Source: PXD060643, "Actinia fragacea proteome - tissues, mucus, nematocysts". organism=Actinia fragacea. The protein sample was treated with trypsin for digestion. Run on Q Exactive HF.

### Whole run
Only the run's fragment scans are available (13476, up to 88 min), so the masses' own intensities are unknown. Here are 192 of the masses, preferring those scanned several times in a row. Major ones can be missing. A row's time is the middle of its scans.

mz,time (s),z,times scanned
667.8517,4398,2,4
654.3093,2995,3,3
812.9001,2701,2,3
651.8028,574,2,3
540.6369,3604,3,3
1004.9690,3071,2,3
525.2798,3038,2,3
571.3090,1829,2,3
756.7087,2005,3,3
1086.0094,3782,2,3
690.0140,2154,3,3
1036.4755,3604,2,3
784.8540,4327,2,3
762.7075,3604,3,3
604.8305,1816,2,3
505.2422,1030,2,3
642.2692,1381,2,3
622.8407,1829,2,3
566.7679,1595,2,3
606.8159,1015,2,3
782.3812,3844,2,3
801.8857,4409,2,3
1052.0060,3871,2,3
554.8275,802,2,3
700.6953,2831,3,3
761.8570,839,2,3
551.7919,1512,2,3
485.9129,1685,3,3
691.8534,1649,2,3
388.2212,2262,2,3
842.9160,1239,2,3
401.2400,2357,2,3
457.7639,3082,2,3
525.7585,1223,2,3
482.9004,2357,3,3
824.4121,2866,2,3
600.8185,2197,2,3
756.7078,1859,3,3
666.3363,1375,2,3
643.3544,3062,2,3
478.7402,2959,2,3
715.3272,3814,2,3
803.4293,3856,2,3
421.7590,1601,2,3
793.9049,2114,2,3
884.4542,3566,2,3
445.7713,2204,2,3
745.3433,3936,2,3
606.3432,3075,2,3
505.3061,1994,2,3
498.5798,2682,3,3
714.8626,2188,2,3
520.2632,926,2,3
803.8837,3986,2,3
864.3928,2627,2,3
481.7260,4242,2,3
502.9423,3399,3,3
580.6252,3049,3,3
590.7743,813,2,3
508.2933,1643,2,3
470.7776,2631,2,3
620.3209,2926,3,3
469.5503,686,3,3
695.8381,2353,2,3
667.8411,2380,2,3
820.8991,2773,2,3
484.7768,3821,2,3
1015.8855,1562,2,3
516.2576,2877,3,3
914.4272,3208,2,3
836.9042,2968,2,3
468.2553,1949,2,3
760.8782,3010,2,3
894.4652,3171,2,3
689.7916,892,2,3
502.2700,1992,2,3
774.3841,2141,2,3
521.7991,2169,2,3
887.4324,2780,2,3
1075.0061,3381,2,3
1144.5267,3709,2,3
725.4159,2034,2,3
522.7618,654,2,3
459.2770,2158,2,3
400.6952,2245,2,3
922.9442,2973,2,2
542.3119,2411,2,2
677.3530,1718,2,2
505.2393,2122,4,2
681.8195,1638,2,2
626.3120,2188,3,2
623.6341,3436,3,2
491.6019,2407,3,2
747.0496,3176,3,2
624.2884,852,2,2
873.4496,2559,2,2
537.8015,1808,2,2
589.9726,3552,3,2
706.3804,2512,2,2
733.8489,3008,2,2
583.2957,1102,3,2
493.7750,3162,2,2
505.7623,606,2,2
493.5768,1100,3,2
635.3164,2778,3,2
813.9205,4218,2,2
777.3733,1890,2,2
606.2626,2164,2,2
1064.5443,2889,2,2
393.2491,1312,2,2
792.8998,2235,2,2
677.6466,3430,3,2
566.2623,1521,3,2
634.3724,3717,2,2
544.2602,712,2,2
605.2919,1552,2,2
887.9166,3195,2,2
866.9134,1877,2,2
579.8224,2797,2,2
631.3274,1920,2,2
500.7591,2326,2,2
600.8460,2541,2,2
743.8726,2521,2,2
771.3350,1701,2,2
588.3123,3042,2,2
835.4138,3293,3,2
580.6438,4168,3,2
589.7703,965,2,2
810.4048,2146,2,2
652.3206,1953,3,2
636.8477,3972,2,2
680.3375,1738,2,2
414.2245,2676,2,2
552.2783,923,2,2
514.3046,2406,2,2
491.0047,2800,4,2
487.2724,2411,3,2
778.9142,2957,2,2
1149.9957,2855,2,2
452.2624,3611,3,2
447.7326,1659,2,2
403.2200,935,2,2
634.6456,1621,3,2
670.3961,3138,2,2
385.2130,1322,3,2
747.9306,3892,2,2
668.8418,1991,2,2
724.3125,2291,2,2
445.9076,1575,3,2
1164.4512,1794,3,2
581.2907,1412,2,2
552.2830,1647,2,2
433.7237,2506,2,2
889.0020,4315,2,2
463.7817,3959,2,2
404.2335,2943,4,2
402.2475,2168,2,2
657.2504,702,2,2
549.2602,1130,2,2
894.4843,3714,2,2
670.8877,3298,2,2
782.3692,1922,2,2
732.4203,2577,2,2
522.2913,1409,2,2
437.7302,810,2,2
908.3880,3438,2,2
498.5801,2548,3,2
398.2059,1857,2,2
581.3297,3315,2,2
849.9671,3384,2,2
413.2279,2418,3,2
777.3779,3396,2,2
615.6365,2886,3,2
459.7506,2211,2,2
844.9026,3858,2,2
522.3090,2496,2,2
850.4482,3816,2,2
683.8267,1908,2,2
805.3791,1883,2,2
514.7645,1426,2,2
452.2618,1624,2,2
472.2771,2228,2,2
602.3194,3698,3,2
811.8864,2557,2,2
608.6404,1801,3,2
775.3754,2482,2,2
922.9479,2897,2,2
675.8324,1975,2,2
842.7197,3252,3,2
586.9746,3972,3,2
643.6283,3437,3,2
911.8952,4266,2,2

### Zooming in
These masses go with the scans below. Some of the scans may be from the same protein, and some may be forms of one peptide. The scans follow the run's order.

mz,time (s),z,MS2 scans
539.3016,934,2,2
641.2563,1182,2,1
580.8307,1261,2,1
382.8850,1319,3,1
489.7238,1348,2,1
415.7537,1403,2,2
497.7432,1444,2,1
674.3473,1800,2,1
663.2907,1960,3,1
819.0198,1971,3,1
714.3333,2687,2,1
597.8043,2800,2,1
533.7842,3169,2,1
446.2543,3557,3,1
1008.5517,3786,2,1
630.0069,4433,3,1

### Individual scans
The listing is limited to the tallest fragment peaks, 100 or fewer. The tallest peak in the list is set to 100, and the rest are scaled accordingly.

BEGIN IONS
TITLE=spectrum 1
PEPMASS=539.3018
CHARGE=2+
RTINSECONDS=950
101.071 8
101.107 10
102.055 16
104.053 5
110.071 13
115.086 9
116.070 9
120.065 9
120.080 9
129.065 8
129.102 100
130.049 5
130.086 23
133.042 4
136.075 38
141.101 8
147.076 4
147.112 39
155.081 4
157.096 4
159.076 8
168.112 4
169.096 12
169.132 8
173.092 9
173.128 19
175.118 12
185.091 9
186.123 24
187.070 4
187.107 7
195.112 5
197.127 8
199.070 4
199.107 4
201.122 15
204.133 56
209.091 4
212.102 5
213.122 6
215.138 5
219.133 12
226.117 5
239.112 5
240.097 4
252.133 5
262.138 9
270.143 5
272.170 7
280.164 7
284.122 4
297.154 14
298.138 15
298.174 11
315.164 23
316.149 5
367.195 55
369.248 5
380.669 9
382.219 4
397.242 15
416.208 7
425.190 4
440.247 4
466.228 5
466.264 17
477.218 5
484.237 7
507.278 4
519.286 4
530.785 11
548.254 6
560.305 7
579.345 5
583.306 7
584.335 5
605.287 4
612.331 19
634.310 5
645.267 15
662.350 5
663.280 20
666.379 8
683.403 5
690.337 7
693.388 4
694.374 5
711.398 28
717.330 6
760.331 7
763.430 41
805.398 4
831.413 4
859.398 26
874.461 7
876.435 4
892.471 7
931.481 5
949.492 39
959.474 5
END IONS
Best match: KGEPSIVYGK
Conf.: firm, 99%
From: Protein LONG AFTER FAR-RED 3-like (LOC116297301, A0A6P8I8H4, Actinia tenebrosa)
Peaks accounted for: 147.112 y1, 204.133 y2, 367.195 y3, 466.264 y4, 579.345 y5, 666.379 y6, 763.430 y7, 382.219 y7 2+, 892.471 y8, 949.492 y9, 186.123 b2, 315.164 b3, 612.331 b6, 711.398 b7, 874.461 b8, 931.481 b9, 129.102 y1-H2O, 130.086 y1-NH3, 187.107 y2-NH3, 168.112 b2-H2O, 169.096 b2-NH3, 297.154 b3-H2O, 298.138 b3-NH3, 693.388 b7-H2O, 694.374 b7-NH3, 101.107 a1, 584.335 a6, 683.403 a7, 530.785 precursor-NH3 2+, 157.096 PS-CO internal, 159.076 GE-CO internal, 173.128 SI-CO internal, 185.091 PS internal, 187.070 GE internal, 201.122 SI internal, 280.164 PSI-H2O internal, 284.122 GEP internal, 298.174 PSI internal, 397.242 PSIV internal, 560.305 PSIVY internal, 102.055 immonium E, 136.075 immonium Y

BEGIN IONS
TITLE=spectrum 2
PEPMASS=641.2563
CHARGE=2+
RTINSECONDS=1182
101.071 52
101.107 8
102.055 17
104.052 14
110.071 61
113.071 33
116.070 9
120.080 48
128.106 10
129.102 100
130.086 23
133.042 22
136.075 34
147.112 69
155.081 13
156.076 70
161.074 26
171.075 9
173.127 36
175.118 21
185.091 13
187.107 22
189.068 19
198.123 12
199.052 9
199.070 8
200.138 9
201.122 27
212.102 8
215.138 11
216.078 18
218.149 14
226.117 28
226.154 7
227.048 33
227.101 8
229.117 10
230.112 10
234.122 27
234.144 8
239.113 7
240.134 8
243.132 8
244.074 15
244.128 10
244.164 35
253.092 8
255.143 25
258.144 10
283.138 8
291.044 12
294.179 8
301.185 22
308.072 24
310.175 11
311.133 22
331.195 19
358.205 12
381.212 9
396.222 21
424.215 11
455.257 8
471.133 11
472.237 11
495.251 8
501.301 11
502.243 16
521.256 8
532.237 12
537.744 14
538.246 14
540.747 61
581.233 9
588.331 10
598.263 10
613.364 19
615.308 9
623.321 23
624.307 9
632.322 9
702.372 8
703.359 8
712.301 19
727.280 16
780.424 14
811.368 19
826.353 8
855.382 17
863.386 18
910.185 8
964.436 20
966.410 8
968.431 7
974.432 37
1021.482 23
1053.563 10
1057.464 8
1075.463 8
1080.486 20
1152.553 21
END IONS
Best match: C[+57.0215]M[+15.9949]YVNC[+57.0215]GAYK
Conf.: firm, 99%
From: Protein LONG AFTER FAR-RED 3-like (LOC116297301, A0A6P8I8H4, Actinia tenebrosa)
Peaks accounted for: 147.112 y1, 310.175 y2, 381.212 y3, 598.263 y5, 712.301 y6, 811.368 y7, 974.432 y8, 308.072 b2, 471.133 b3, 129.102 y1-H2O, 130.086 y1-NH3, 581.233 y5-NH3, 244.074 b2-CH4SO, 133.042 a1, 101.107 immonium K, 104.052 immonium M, 136.075 immonium Y

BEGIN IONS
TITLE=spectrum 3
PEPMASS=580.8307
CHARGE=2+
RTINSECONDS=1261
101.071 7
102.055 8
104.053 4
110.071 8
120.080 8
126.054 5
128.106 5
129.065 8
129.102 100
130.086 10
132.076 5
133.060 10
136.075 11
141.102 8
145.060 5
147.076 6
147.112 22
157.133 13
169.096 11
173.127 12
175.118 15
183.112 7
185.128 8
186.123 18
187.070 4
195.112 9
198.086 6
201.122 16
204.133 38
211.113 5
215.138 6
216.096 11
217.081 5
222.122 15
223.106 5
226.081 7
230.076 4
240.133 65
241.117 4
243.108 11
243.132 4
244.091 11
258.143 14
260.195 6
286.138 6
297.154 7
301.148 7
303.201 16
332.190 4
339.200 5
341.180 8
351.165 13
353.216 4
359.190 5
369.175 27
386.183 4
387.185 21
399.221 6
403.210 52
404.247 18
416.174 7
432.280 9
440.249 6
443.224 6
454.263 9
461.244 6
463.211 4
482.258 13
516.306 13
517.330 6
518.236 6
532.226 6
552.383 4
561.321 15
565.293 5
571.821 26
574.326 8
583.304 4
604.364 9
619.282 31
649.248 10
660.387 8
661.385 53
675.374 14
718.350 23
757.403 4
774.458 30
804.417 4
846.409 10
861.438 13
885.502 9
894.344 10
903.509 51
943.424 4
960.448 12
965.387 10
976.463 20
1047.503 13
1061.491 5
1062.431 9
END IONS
Best match: EKELGSLTVGK
Conf.: firm, 99%
From: Protein LONG AFTER FAR-RED 3-like (LOC116297301, A0A6P8I8H4, Actinia tenebrosa)
Peaks accounted for: 147.112 y1, 204.133 y2, 303.201 y3, 404.247 y4, 517.330 y5, 604.364 y6, 661.385 y7, 903.509 y9, 516.306 y10 2+, 258.143 b2, 387.185 b3, 757.403 b7, 129.102 y1-H2O, 130.086 y1-NH3, 186.123 y2-H2O, 885.502 y9-H2O, 240.133 b2-H2O, 241.117 b2-NH3, 369.175 b3-H2O, 482.258 b4-H2O, 102.055 a1, 359.190 a3, 571.821 precursor-H2O 2+

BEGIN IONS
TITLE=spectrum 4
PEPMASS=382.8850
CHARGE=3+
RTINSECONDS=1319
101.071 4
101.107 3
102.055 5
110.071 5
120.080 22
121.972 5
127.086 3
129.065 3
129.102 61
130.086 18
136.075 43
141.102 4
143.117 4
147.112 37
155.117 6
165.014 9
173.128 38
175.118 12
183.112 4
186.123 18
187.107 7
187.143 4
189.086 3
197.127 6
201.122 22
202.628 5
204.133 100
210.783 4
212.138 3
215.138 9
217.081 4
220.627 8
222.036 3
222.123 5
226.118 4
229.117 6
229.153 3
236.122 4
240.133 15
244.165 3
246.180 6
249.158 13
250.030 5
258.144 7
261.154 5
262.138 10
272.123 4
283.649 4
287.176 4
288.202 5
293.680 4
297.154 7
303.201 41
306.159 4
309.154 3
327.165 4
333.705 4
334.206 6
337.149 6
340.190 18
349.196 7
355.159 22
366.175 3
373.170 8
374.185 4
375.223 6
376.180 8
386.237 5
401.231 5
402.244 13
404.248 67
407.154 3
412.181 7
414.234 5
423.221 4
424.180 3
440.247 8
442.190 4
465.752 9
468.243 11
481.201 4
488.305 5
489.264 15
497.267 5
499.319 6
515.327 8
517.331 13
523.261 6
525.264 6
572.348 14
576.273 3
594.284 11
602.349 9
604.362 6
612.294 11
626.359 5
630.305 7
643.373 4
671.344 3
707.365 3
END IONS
Best match: DKELGSLTVGK
Conf.: firm, 99%
From: a variant or close relative of Protein LONG AFTER FAR-RED 3-like (LOC116297301, A0A6P8I8H4, Actinia tenebrosa)
Peaks accounted for: 147.112 y1, 204.133 y2, 303.201 y3, 404.248 y4, 202.628 y4 2+, 517.331 y5, 604.362 y6, 373.170 b3, 630.305 b6, 129.102 y1-H2O, 130.086 y1-NH3, 186.123 y2-H2O, 187.107 y2-NH3, 386.237 y4-H2O, 499.319 y5-H2O, 293.680 y6-H2O 2+, 643.373 y7-H2O, 226.118 b2-H2O, 355.159 b3-H2O, 468.243 b4-H2O, 525.264 b5-H2O, 612.294 b6-H2O, 240.133 LGS-H2O internal, 258.144 LGS internal, 101.107 immonium K, 102.055 immonium E

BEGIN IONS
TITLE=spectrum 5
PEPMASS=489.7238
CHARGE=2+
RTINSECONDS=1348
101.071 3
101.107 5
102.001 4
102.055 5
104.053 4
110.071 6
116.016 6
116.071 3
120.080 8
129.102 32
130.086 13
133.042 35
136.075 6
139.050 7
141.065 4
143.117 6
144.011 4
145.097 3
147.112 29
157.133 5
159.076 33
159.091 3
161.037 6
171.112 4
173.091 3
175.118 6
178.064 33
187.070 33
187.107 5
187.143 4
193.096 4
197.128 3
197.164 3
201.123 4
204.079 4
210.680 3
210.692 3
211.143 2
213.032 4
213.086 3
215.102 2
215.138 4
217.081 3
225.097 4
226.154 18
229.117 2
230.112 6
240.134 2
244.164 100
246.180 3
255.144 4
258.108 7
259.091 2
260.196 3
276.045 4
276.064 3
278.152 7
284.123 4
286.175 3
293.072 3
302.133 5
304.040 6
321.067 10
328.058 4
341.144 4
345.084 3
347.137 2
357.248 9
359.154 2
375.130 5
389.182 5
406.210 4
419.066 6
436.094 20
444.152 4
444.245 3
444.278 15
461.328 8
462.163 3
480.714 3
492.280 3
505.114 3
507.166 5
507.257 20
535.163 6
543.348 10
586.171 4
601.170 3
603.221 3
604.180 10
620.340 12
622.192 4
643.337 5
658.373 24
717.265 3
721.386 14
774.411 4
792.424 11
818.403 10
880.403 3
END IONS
Best match: C[+57.0215]C[+57.0215]DVSLPK
Conf.: firm, 99%
From: Protein LONG AFTER FAR-RED 3-like (LOC116297301, A0A6P8I8H4, Actinia tenebrosa)
Peaks accounted for: 147.112 y1, 244.164 y2, 357.248 y3, 444.278 y4, 543.348 y5, 658.373 y6, 818.403 y7, 321.067 b2, 436.094 b3, 535.163 b4, 622.192 b5, 129.102 y1-H2O, 130.086 y1-NH3, 226.154 y2-H2O, 604.180 b5-H2O, 717.265 b6-H2O, 133.042 a1, 293.072 a2, 507.166 a4, 480.714 precursor-H2O 2+, 284.123 DVS-H2O internal, 302.133 DVS internal, 375.130 C[+57.0215]DV internal, 462.163 C[+57.0215]DVS internal, 101.107 immonium K

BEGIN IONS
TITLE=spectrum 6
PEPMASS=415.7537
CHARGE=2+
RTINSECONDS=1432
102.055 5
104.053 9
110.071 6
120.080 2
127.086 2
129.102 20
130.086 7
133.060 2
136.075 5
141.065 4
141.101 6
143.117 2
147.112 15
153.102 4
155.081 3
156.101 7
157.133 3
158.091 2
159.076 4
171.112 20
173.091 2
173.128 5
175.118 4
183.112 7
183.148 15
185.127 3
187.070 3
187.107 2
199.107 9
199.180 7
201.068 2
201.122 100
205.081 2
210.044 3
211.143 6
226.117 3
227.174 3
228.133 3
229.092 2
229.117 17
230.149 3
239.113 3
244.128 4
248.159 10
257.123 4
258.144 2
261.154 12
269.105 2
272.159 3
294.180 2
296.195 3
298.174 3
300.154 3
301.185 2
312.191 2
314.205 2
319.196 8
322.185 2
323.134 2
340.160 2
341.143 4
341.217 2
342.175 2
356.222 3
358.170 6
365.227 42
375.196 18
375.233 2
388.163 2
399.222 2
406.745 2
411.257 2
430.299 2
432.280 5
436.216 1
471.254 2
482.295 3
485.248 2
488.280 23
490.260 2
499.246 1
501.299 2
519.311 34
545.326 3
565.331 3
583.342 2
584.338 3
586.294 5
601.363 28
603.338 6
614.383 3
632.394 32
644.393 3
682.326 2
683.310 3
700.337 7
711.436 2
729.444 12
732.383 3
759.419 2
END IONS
Best match: TPLSLATK
Conf.: firm, 99%
From: Protein LONG AFTER FAR-RED 3-like (LOC116297301, A0A6P8I8H4, Actinia tenebrosa)
Peaks accounted for: 147.112 y1, 248.159 y2, 319.196 y3, 432.280 y4, 519.311 y5, 632.394 y6, 729.444 y7, 365.227 y7 2+, 199.107 b2, 312.191 b3, 399.222 b4, 583.342 b6, 129.102 y1-H2O, 130.086 y1-NH3, 230.149 y2-H2O, 301.185 y3-H2O, 501.299 y5-H2O, 614.383 y6-H2O, 711.436 y7-H2O, 356.222 y7-H2O 2+, 294.180 b3-H2O, 565.331 b6-H2O, 171.112 a2, 406.745 precursor-H2O 2+, 272.159 SLA internal, 296.195 LSL-H2O internal, 298.174 PLS internal, 314.205 LSL internal, 411.257 PLSL internal, 482.295 PLSLA internal

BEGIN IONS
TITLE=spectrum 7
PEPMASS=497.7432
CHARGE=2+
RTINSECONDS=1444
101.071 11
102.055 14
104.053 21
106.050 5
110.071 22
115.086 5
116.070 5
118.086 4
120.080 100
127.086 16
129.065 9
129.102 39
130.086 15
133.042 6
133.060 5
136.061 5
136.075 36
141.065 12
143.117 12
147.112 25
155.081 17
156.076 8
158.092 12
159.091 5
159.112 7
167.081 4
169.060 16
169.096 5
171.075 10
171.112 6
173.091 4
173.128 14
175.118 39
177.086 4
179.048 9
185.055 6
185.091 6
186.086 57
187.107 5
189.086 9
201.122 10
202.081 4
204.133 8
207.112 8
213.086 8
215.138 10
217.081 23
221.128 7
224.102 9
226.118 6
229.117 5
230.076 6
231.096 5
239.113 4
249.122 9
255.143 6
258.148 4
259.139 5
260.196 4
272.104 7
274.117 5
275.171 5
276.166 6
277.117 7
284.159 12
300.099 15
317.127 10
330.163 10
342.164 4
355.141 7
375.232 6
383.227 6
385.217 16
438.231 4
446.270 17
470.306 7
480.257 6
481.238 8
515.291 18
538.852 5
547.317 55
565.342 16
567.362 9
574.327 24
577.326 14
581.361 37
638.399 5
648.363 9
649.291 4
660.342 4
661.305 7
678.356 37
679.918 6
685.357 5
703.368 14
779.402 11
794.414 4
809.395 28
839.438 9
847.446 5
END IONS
Best match: ANMMTAVTR
Conf.: firm, 99%
From: Protein LONG AFTER FAR-RED 3-like (LOC116297301, A0A6P8I8H4, Actinia tenebrosa)
Peaks accounted for: 175.118 y1, 276.166 y2, 375.232 y3, 446.270 y4, 547.317 y5, 678.356 y6, 809.395 y7, 186.086 b2, 317.127 b3, 259.139 y2-NH3, 660.342 y6-H2O, 169.060 b2-NH3, 300.099 b3-NH3, 158.092 a2, 104.053 immonium M

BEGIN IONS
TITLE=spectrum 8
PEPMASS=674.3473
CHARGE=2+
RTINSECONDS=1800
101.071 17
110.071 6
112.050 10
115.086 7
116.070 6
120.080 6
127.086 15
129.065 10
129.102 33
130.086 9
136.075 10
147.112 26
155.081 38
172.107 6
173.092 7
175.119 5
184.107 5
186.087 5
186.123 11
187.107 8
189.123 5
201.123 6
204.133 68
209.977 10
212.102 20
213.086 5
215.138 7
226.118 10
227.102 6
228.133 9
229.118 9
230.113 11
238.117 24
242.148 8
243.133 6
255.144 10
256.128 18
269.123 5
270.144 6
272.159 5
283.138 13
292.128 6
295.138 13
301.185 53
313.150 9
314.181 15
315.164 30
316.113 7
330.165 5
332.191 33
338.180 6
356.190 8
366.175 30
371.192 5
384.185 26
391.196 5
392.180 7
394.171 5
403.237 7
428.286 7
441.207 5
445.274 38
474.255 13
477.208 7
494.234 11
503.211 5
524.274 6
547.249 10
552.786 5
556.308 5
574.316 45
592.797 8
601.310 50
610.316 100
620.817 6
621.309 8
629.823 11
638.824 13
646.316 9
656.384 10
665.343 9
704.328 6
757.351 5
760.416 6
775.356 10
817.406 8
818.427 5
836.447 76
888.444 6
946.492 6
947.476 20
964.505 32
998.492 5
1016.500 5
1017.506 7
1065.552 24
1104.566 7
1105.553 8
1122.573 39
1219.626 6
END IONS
Best match: AGPGTQYVELQGK
Conf.: firm, 99%
From: Protein LONG AFTER FAR-RED 3-like (LOC116297301, A0A6P8I8H4, Actinia tenebrosa)
Peaks accounted for: 147.112 y1, 204.133 y2, 332.191 y3, 445.274 y4, 574.316 y5, 836.447 y7, 964.505 y8, 1065.552 y9, 1122.573 y10, 1219.626 y11, 610.316 y11 2+, 638.824 y12 2+, 129.065 b2, 226.118 b3, 283.138 b4, 384.185 b5, 1016.500 b10, 129.102 y1-H2O, 130.086 y1-NH3, 186.123 y2-H2O, 187.107 y2-NH3, 314.181 y3-H2O, 315.164 y3-NH3, 556.308 y5-H2O, 946.492 y8-H2O, 947.476 y8-NH3, 524.274 y9-H2O 2+, 1104.566 y10-H2O, 1105.553 y10-NH3, 552.786 y10-H2O 2+, 601.310 y11-H2O 2+, 629.823 y12-H2O 2+, 366.175 b5-H2O, 494.234 b6-H2O, 757.351 b8-NH3, 998.492 b10-H2O, 101.071 a2, 255.144 a4, 356.190 a5, 665.343 precursor-H2O 2+, 127.086 GP-CO internal, 155.081 GP internal, 186.087 QG internal, 201.123 VE-CO internal, 212.102 GPG internal, 215.138 EL-CO internal, 229.118 VE internal, 230.113 TQ internal, 238.117 PGT-H2O internal, 242.148 LQ internal, 243.133 EL internal, 256.128 PGT internal, 292.128 QY internal, 313.150 GPGT internal, 371.192 ELQ internal, 391.196 QYV internal, 392.180 YVE internal, 547.249 PGTQY internal, 646.316 PGTQYV internal, 136.075 immonium Y

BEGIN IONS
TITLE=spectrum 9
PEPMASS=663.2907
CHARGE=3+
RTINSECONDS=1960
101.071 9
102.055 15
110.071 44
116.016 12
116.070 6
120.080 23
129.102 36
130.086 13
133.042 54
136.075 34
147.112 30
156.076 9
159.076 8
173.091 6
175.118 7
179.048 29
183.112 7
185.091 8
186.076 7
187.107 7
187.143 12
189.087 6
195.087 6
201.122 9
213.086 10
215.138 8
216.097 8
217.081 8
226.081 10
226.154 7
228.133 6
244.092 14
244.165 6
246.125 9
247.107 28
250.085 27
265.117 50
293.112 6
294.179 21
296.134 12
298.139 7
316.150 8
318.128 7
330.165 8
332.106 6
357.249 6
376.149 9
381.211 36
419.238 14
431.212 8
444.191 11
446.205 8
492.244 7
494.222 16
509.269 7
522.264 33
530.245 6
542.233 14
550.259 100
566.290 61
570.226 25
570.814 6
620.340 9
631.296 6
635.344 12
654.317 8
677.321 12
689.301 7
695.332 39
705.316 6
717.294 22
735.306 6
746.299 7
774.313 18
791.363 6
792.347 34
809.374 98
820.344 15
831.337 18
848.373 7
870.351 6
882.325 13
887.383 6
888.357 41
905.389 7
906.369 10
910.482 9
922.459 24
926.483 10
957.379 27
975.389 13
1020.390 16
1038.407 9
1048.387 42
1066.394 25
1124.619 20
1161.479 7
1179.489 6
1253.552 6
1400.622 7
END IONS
Best match: EYTGHFGGGC[+57.0215]INEGQSFK
Conf.: firm, 99%
From: protein-ribulosamine 3-kinase (LOC116288769, A0A6P8H884, Actinia tenebrosa)
Peaks accounted for: 147.112 y1, 294.179 y2, 381.211 y3, 509.269 y4, 566.290 y5, 695.332 y6, 809.374 y7, 922.459 y8, 1253.552 y12, 1400.622 y13, 848.373 y16 2+, 293.112 b2, 735.306 b6, 906.369 b9, 1066.394 b10, 1179.489 b11, 129.102 y1-H2O, 130.086 y1-NH3, 492.244 y4-NH3, 677.321 y6-H2O, 791.363 y7-H2O, 792.347 y7-NH3, 376.149 b3-H2O, 570.226 b5-H2O, 717.294 b6-H2O, 774.313 b7-H2O, 831.337 b8-H2O, 888.357 b9-H2O, 1048.387 b10-H2O, 1161.479 b11-H2O, 102.055 a1, 265.117 a2, 1038.407 a10, 159.076 TG internal, 195.087 GH internal, 216.097 QS internal, 226.081 NE-H2O internal, 228.133 IN internal, 244.092 NE internal, 296.134 TGH internal, 101.071 immonium Q, 110.071 immonium H, 120.080 immonium F, 133.042 immonium C(cam), 136.075 immonium Y

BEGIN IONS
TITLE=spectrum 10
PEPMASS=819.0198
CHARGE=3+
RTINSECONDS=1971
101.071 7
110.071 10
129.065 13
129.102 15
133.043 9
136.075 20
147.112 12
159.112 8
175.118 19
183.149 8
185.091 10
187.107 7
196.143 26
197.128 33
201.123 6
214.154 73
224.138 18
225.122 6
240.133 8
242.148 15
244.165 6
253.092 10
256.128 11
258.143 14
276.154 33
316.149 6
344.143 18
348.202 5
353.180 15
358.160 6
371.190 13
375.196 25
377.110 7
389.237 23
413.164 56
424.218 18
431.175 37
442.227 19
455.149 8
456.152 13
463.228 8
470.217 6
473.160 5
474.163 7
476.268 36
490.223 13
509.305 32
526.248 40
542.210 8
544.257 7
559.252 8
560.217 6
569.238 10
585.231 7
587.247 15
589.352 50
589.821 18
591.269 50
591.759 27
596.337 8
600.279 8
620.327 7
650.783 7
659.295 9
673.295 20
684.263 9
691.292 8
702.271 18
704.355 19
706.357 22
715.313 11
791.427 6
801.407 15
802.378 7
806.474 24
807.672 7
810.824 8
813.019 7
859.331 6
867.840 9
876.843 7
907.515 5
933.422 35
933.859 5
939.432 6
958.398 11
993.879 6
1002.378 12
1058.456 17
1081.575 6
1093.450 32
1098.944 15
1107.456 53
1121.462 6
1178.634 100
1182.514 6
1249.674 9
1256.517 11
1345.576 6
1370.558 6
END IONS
Best match: QLPIHDHDENYC[+57.0215]DNLTDAER
Conf.: good, 90%
From: Testin-like isoform X1 (LOC116301239, A0A6P8IH80, Actinia tenebrosa)
Peaks accounted for: 175.118 y1, 375.196 y3, 490.223 y4, 591.269 y5, 704.355 y6, 933.422 y8, 1093.450 y9, 1256.517 y10, 1370.558 y11, 933.859 y15 2+, 1002.378 y16 2+, 1107.456 y18 2+, 242.148 b2, 993.879 y16-NH3 2+, 1098.944 y18-NH3 2+, 224.138 b2-H2O, 225.122 b2-NH3, 939.432 b8-NH3, 470.217 b8-NH3 2+, 1182.514 b10-NH3, 591.759 b10-NH3 2+, 1345.576 b11-NH3, 673.295 b11-NH3 2+, 810.824 b13-NH3 2+, 867.840 b14-NH3 2+, 101.071 a1, 214.154 a2, 813.019 precursor-H2O 3+, 348.202 PIH internal, 463.228 PIHD internal, 715.313 PIHDHD internal, 110.071 immonium H, 133.043 immonium C(cam), 136.075 immonium Y

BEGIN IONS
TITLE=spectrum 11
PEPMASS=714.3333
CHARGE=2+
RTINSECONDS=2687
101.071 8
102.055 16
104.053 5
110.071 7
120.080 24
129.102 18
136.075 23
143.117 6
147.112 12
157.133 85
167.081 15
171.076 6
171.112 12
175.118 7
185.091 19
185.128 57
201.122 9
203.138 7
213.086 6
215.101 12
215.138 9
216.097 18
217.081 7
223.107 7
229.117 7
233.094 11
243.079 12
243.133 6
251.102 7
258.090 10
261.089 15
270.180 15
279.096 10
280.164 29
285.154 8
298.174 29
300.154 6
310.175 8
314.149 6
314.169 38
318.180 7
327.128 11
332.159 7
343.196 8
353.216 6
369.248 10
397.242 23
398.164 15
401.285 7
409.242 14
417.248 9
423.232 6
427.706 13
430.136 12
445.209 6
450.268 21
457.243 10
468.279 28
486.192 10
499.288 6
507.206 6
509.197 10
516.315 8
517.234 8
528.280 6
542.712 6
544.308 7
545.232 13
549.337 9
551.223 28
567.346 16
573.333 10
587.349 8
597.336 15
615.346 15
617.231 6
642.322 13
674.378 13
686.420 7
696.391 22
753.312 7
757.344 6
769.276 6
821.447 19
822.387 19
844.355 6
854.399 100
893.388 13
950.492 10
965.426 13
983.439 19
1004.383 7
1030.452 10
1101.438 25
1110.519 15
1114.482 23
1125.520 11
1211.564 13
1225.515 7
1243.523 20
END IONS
Best match: AIEMEPDNAFYK
Conf.: firm, 99%
From: Small glutamine-rich tetratricopeptide repeat-containing protein alpha-like (LOC116307820, A0A6P8J2Y9, Actinia tenebrosa)
Peaks accounted for: 147.112 y1, 310.175 y2, 457.243 y3, 528.280 y4, 642.322 y5, 757.344 y6, 854.399 y7, 427.706 y7 2+, 983.439 y8, 1114.482 y9, 1243.523 y10, 185.128 b2, 314.169 b3, 445.209 b4, 129.102 y1-H2O, 965.426 y8-H2O, 1225.515 y10-H2O, 157.133 a2, 327.128 PDN internal, 398.164 PDNA internal, 545.232 PDNAF internal, 102.055 immonium E, 104.053 immonium M, 120.080 immonium F, 136.075 immonium Y

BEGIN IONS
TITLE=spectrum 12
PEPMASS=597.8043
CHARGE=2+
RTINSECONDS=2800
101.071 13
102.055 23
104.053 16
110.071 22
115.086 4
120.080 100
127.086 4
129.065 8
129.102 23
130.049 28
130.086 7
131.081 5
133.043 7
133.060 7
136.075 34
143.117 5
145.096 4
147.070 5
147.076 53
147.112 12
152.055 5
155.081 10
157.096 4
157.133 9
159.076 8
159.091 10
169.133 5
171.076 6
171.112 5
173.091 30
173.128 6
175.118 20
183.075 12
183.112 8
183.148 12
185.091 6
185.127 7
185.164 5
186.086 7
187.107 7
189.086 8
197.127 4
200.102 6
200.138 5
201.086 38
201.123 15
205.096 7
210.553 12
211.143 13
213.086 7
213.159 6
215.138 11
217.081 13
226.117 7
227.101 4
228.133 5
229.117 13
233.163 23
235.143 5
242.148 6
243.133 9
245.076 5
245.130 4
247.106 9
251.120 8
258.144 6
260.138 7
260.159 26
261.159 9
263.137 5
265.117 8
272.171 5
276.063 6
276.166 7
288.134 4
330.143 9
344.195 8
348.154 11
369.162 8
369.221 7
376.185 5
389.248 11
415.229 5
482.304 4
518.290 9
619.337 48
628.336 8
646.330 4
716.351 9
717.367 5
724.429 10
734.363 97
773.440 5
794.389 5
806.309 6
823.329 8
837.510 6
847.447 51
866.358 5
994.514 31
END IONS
Best match: EAFLDTELTR
Conf.: firm, 99%
From: Protein LONG AFTER FAR-RED 3-like (LOC116297301, A0A6P8I8H4, Actinia tenebrosa)
Peaks accounted for: 175.118 y1, 276.166 y2, 389.248 y3, 518.290 y4, 619.337 y5, 734.363 y6, 847.447 y7, 994.514 y8, 201.086 b2, 348.154 b3, 716.351 y6-H2O, 183.075 b2-H2O, 330.143 b3-H2O, 102.055 a1, 173.091 a2, 189.086 DT-CO internal, 197.127 LT-H2O internal, 201.123 LD-CO internal, 215.138 LT internal, 217.081 DT internal, 229.117 LD internal, 233.163 FL-CO internal, 243.133 EL internal, 261.159 FL internal, 376.185 FLD internal, 120.080 immonium F

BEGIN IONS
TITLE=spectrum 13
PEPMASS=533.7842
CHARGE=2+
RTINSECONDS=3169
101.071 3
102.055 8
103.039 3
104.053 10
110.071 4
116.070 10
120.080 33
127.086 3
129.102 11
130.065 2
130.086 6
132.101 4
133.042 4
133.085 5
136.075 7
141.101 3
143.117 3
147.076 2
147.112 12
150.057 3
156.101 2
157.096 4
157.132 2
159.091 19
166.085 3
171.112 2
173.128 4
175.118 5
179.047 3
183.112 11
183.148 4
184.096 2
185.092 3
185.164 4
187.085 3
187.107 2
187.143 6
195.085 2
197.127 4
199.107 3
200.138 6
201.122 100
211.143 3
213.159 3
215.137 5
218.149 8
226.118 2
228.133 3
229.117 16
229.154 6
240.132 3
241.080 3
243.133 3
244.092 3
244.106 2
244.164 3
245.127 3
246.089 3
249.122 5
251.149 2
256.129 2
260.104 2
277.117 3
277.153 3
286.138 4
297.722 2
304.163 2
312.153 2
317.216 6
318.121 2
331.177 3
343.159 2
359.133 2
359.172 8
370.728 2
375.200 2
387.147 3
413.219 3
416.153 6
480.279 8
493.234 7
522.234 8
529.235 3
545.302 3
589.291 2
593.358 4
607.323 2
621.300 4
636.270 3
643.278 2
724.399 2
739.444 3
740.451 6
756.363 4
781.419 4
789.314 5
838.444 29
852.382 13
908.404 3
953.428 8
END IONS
Best match: DLGGMLYVAK
Conf.: firm, 99%
From: Testin-like isoform X1 (LOC116301239, A0A6P8IH80, Actinia tenebrosa)
Peaks accounted for: 147.112 y1, 218.149 y2, 317.216 y3, 480.279 y4, 593.358 y5, 724.399 y6, 781.419 y7, 838.444 y8, 229.117 b2, 286.138 b3, 343.159 b4, 129.102 y1-H2O, 130.086 y1-NH3, 200.138 y2-H2O, 201.122 a2, 228.133 LGG internal, 246.089 GGM internal, 359.172 LGGM internal, 104.053 immonium M, 136.075 immonium Y

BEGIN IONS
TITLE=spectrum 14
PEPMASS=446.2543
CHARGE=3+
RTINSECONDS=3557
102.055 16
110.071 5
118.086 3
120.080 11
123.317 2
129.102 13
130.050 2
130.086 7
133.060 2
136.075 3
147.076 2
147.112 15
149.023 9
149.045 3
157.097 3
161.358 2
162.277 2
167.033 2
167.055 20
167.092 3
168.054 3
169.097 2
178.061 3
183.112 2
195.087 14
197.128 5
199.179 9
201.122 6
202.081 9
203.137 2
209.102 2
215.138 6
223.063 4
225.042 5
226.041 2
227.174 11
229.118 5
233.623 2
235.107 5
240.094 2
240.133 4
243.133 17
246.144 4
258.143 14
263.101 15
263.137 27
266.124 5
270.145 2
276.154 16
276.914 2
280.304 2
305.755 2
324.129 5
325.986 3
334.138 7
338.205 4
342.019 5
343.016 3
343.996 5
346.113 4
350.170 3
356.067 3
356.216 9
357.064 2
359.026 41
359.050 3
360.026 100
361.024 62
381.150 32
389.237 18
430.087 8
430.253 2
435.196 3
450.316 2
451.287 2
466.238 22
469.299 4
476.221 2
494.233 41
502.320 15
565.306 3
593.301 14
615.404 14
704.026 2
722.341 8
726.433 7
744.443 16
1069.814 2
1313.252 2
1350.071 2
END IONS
Best match: GHADIVELLLEK
Conf.: firm, 99%
From: Osteoclast-stimulating factor 1 (LOC116295876, A0A6P8I444, Actinia tenebrosa)
Peaks accounted for: 147.112 y1, 276.154 y2, 389.237 y3, 502.320 y4, 615.404 y5, 744.443 y6, 195.087 b2, 266.124 b3, 381.150 b4, 494.233 b5, 593.301 b6, 722.341 b7, 129.102 y1-H2O, 130.086 y1-NH3, 258.143 y2-H2O, 726.433 y6-H2O, 476.221 b5-H2O, 167.092 a2, 466.238 a5, 565.306 a6, 324.129 HAD internal, 338.205 ELL-H2O internal, 356.216 ELL internal, 469.299 ELLL internal, 102.055 immonium E, 110.071 immonium H

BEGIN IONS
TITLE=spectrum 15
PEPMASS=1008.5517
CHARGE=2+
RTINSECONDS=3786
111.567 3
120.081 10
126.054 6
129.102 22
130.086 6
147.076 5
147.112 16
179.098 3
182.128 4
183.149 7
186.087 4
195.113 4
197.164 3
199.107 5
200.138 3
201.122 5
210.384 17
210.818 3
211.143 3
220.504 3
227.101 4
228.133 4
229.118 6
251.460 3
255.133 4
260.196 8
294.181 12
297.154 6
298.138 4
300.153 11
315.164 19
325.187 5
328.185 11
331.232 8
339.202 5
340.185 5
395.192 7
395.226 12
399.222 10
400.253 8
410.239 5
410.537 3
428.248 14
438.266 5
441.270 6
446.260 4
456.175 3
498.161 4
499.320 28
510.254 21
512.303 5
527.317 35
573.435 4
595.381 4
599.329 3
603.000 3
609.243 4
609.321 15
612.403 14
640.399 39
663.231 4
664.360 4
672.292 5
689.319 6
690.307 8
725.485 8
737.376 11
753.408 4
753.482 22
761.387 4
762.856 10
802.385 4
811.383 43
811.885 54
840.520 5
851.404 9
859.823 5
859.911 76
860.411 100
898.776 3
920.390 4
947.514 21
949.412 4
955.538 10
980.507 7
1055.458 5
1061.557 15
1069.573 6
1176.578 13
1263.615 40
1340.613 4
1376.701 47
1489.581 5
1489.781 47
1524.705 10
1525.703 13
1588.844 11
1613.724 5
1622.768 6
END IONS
Best match: KADLVILSDNPLQVDTFK
Conf.: firm, 99%
From: Protein LONG AFTER FAR-RED 3-like (LOC116297301, A0A6P8I8H4, Actinia tenebrosa)
Peaks accounted for: 147.112 y1, 294.181 y2, 395.226 y3, 510.254 y4, 609.321 y5, 737.376 y6, 947.514 y8, 1061.557 y9, 1176.578 y10, 1263.615 y11, 1376.701 y12, 1489.781 y13, 1588.844 y14, 200.138 b2, 315.164 b3, 428.248 b4, 527.317 b5, 640.399 b6, 753.482 b7, 840.520 b8, 955.538 b9, 1069.573 b10, 129.102 y1-H2O, 130.086 y1-NH3, 182.128 b2-H2O, 297.154 b3-H2O, 298.138 b3-NH3, 410.239 b4-H2O, 400.253 a4, 499.320 a5, 612.403 a6, 725.485 a7, 183.149 PL-CO internal, 201.122 LS internal, 211.143 PL internal, 228.133 QV internal, 229.118 DL internal, 300.153 ADL internal, 325.187 NPL internal, 328.185 DLV internal, 339.202 PLQ internal, 399.222 ADLV internal, 438.266 PLQV internal, 441.270 DLVI internal, 120.081 immonium F

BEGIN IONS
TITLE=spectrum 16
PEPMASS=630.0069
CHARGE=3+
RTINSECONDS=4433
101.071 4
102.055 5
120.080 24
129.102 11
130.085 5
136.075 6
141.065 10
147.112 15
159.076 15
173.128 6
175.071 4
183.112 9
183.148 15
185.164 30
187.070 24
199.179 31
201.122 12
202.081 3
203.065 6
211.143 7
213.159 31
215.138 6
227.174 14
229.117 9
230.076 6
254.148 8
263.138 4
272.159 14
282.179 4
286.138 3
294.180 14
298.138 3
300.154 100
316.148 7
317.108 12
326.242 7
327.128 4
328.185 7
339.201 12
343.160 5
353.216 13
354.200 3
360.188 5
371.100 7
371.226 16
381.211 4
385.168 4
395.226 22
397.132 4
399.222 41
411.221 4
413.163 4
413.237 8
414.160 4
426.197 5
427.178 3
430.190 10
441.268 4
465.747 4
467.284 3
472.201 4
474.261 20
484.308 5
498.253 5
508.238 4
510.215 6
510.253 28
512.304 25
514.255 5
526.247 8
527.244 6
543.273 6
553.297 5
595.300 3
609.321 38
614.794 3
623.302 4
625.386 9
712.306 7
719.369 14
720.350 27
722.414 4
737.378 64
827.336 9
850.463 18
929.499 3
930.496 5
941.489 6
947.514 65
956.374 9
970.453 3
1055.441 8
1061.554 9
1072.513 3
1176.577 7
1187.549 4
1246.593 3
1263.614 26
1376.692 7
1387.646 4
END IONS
Against scan 15, the neutral mass is about 128.09 Da lighter. Recurring here: that scan's y4, y5, y6, y8, y9, y10, y11 and y12. Shifted by that mass: scan 15's b3 to 187.070 (b2 here), b4 to 300.154 (b3 here), b5 to 399.222 (b4 here), b6 to 512.304 (b5 here), b7 to 625.386 (b6 here).
Best match: ADLVILSDNPLQVDTFK
Conf.: firm, 99%
From: Protein LONG AFTER FAR-RED 3-like (LOC116297301, A0A6P8I8H4, Actinia tenebrosa)
Peaks accounted for: 147.112 y1, 294.180 y2, 395.226 y3, 510.253 y4, 609.321 y5, 737.378 y6, 850.463 y7, 947.514 y8, 474.261 y8 2+, 1061.554 y9, 1176.577 y10, 1263.614 y11, 1376.692 y12, 187.070 b2, 300.154 b3, 399.222 b4, 512.304 b5, 625.386 b6, 941.489 b9, 129.102 y1-H2O, 130.085 y1-NH3, 719.369 y6-H2O, 720.350 y6-NH3, 360.188 y6-H2O 2+, 929.499 y8-H2O, 930.496 y8-NH3, 465.747 y8-NH3 2+, 1246.593 y11-NH3, 623.302 y11-H2O 2+, 381.211 b4-H2O, 159.076 a2, 272.159 a3, 371.226 a4, 484.308 a5, 173.128 LS-CO internal, 175.071 SD-CO internal, 183.112 LS-H2O internal, 183.148 PL-CO internal, 185.164 LV-CO internal, 199.179 IL-CO internal, 201.122 LS internal, 202.081 DN-CO internal, 203.065 SD internal, 211.143 PL internal, 213.159 LV internal, 227.174 IL internal, 229.117 DL internal, 230.076 DN internal, 298.138 LSD-H2O internal, 316.148 LSD internal, 317.108 SDN internal, 326.242 LVI internal, 327.128 DNP internal, 328.185 DLV internal, 339.201 PLQ internal, 343.160 QVD internal, 414.160 SDNP internal, 430.190 LSDN internal, 441.268 DLVI internal, 553.297 PLQVD internal, 101.071 immonium Q, 120.080 immonium F

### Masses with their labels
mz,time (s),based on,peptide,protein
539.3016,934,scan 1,KGEPSIVYGK,Protein LONG AFTER FAR-RED 3-like (A0A6P8I8H4)
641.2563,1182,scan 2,C[+57.0215]M[+15.9949]YVNC[+57.0215]GAYK,Protein LONG AFTER FAR-RED 3-like (A0A6P8I8H4)
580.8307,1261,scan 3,EKELGSLTVGK,Protein LONG AFTER FAR-RED 3-like (A0A6P8I8H4)
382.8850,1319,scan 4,DKELGSLTVGK,a variant or close relative of Protein LONG AFTER FAR-RED 3-like (A0A6P8I8H4)
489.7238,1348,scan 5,C[+57.0215]C[+57.0215]DVSLPK,Protein LONG AFTER FAR-RED 3-like (A0A6P8I8H4)
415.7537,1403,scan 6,TPLSLATK,Protein LONG AFTER FAR-RED 3-like (A0A6P8I8H4)
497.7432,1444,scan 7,ANMMTAVTR,Protein LONG AFTER FAR-RED 3-like (A0A6P8I8H4)
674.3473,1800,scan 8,AGPGTQYVELQGK,Protein LONG AFTER FAR-RED 3-like (A0A6P8I8H4)
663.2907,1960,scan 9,EYTGHFGGGC[+57.0215]INEGQSFK,protein-ribulosamine 3-kinase (A0A6P8H884)
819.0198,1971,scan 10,QLPIHDHDENYC[+57.0215]DNLTDAER,Testin-like isoform X1 (A0A6P8IH80)
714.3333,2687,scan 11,AIEMEPDNAFYK,Small glutamine-rich tetratricopeptide repeat-containing protein alpha-like (A0A6P8J2Y9)
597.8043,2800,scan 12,EAFLDTELTR,Protein LONG AFTER FAR-RED 3-like (A0A6P8I8H4)
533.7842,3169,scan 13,DLGGMLYVAK,Testin-like isoform X1 (A0A6P8IH80)
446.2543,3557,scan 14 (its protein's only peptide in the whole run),GHADIVELLLEK,Osteoclast-stimulating factor 1 (A0A6P8I444) (rests on one peptide)
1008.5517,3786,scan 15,KADLVILSDNPLQVDTFK,Protein LONG AFTER FAR-RED 3-like (A0A6P8I8H4)
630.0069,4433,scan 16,ADLVILSDNPLQVDTFK,Protein LONG AFTER FAR-RED 3-like (A0A6P8I8H4)

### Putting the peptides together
- Scans 1, 2, 3, 4, 5, 6, 7, 8, 12, 15 and 16: 11 peptides of Protein LONG AFTER FAR-RED 3-like (LOC116297301, A0A6P8I8H4, Actinia tenebrosa) or of its close relatives.
- Scans 10 and 13: 2 peptides of Testin-like isoform X1 (LOC116301239, A0A6P8IH80, Actinia tenebrosa). These scans cover residues 154-173 and 303-312 of its 393 residues.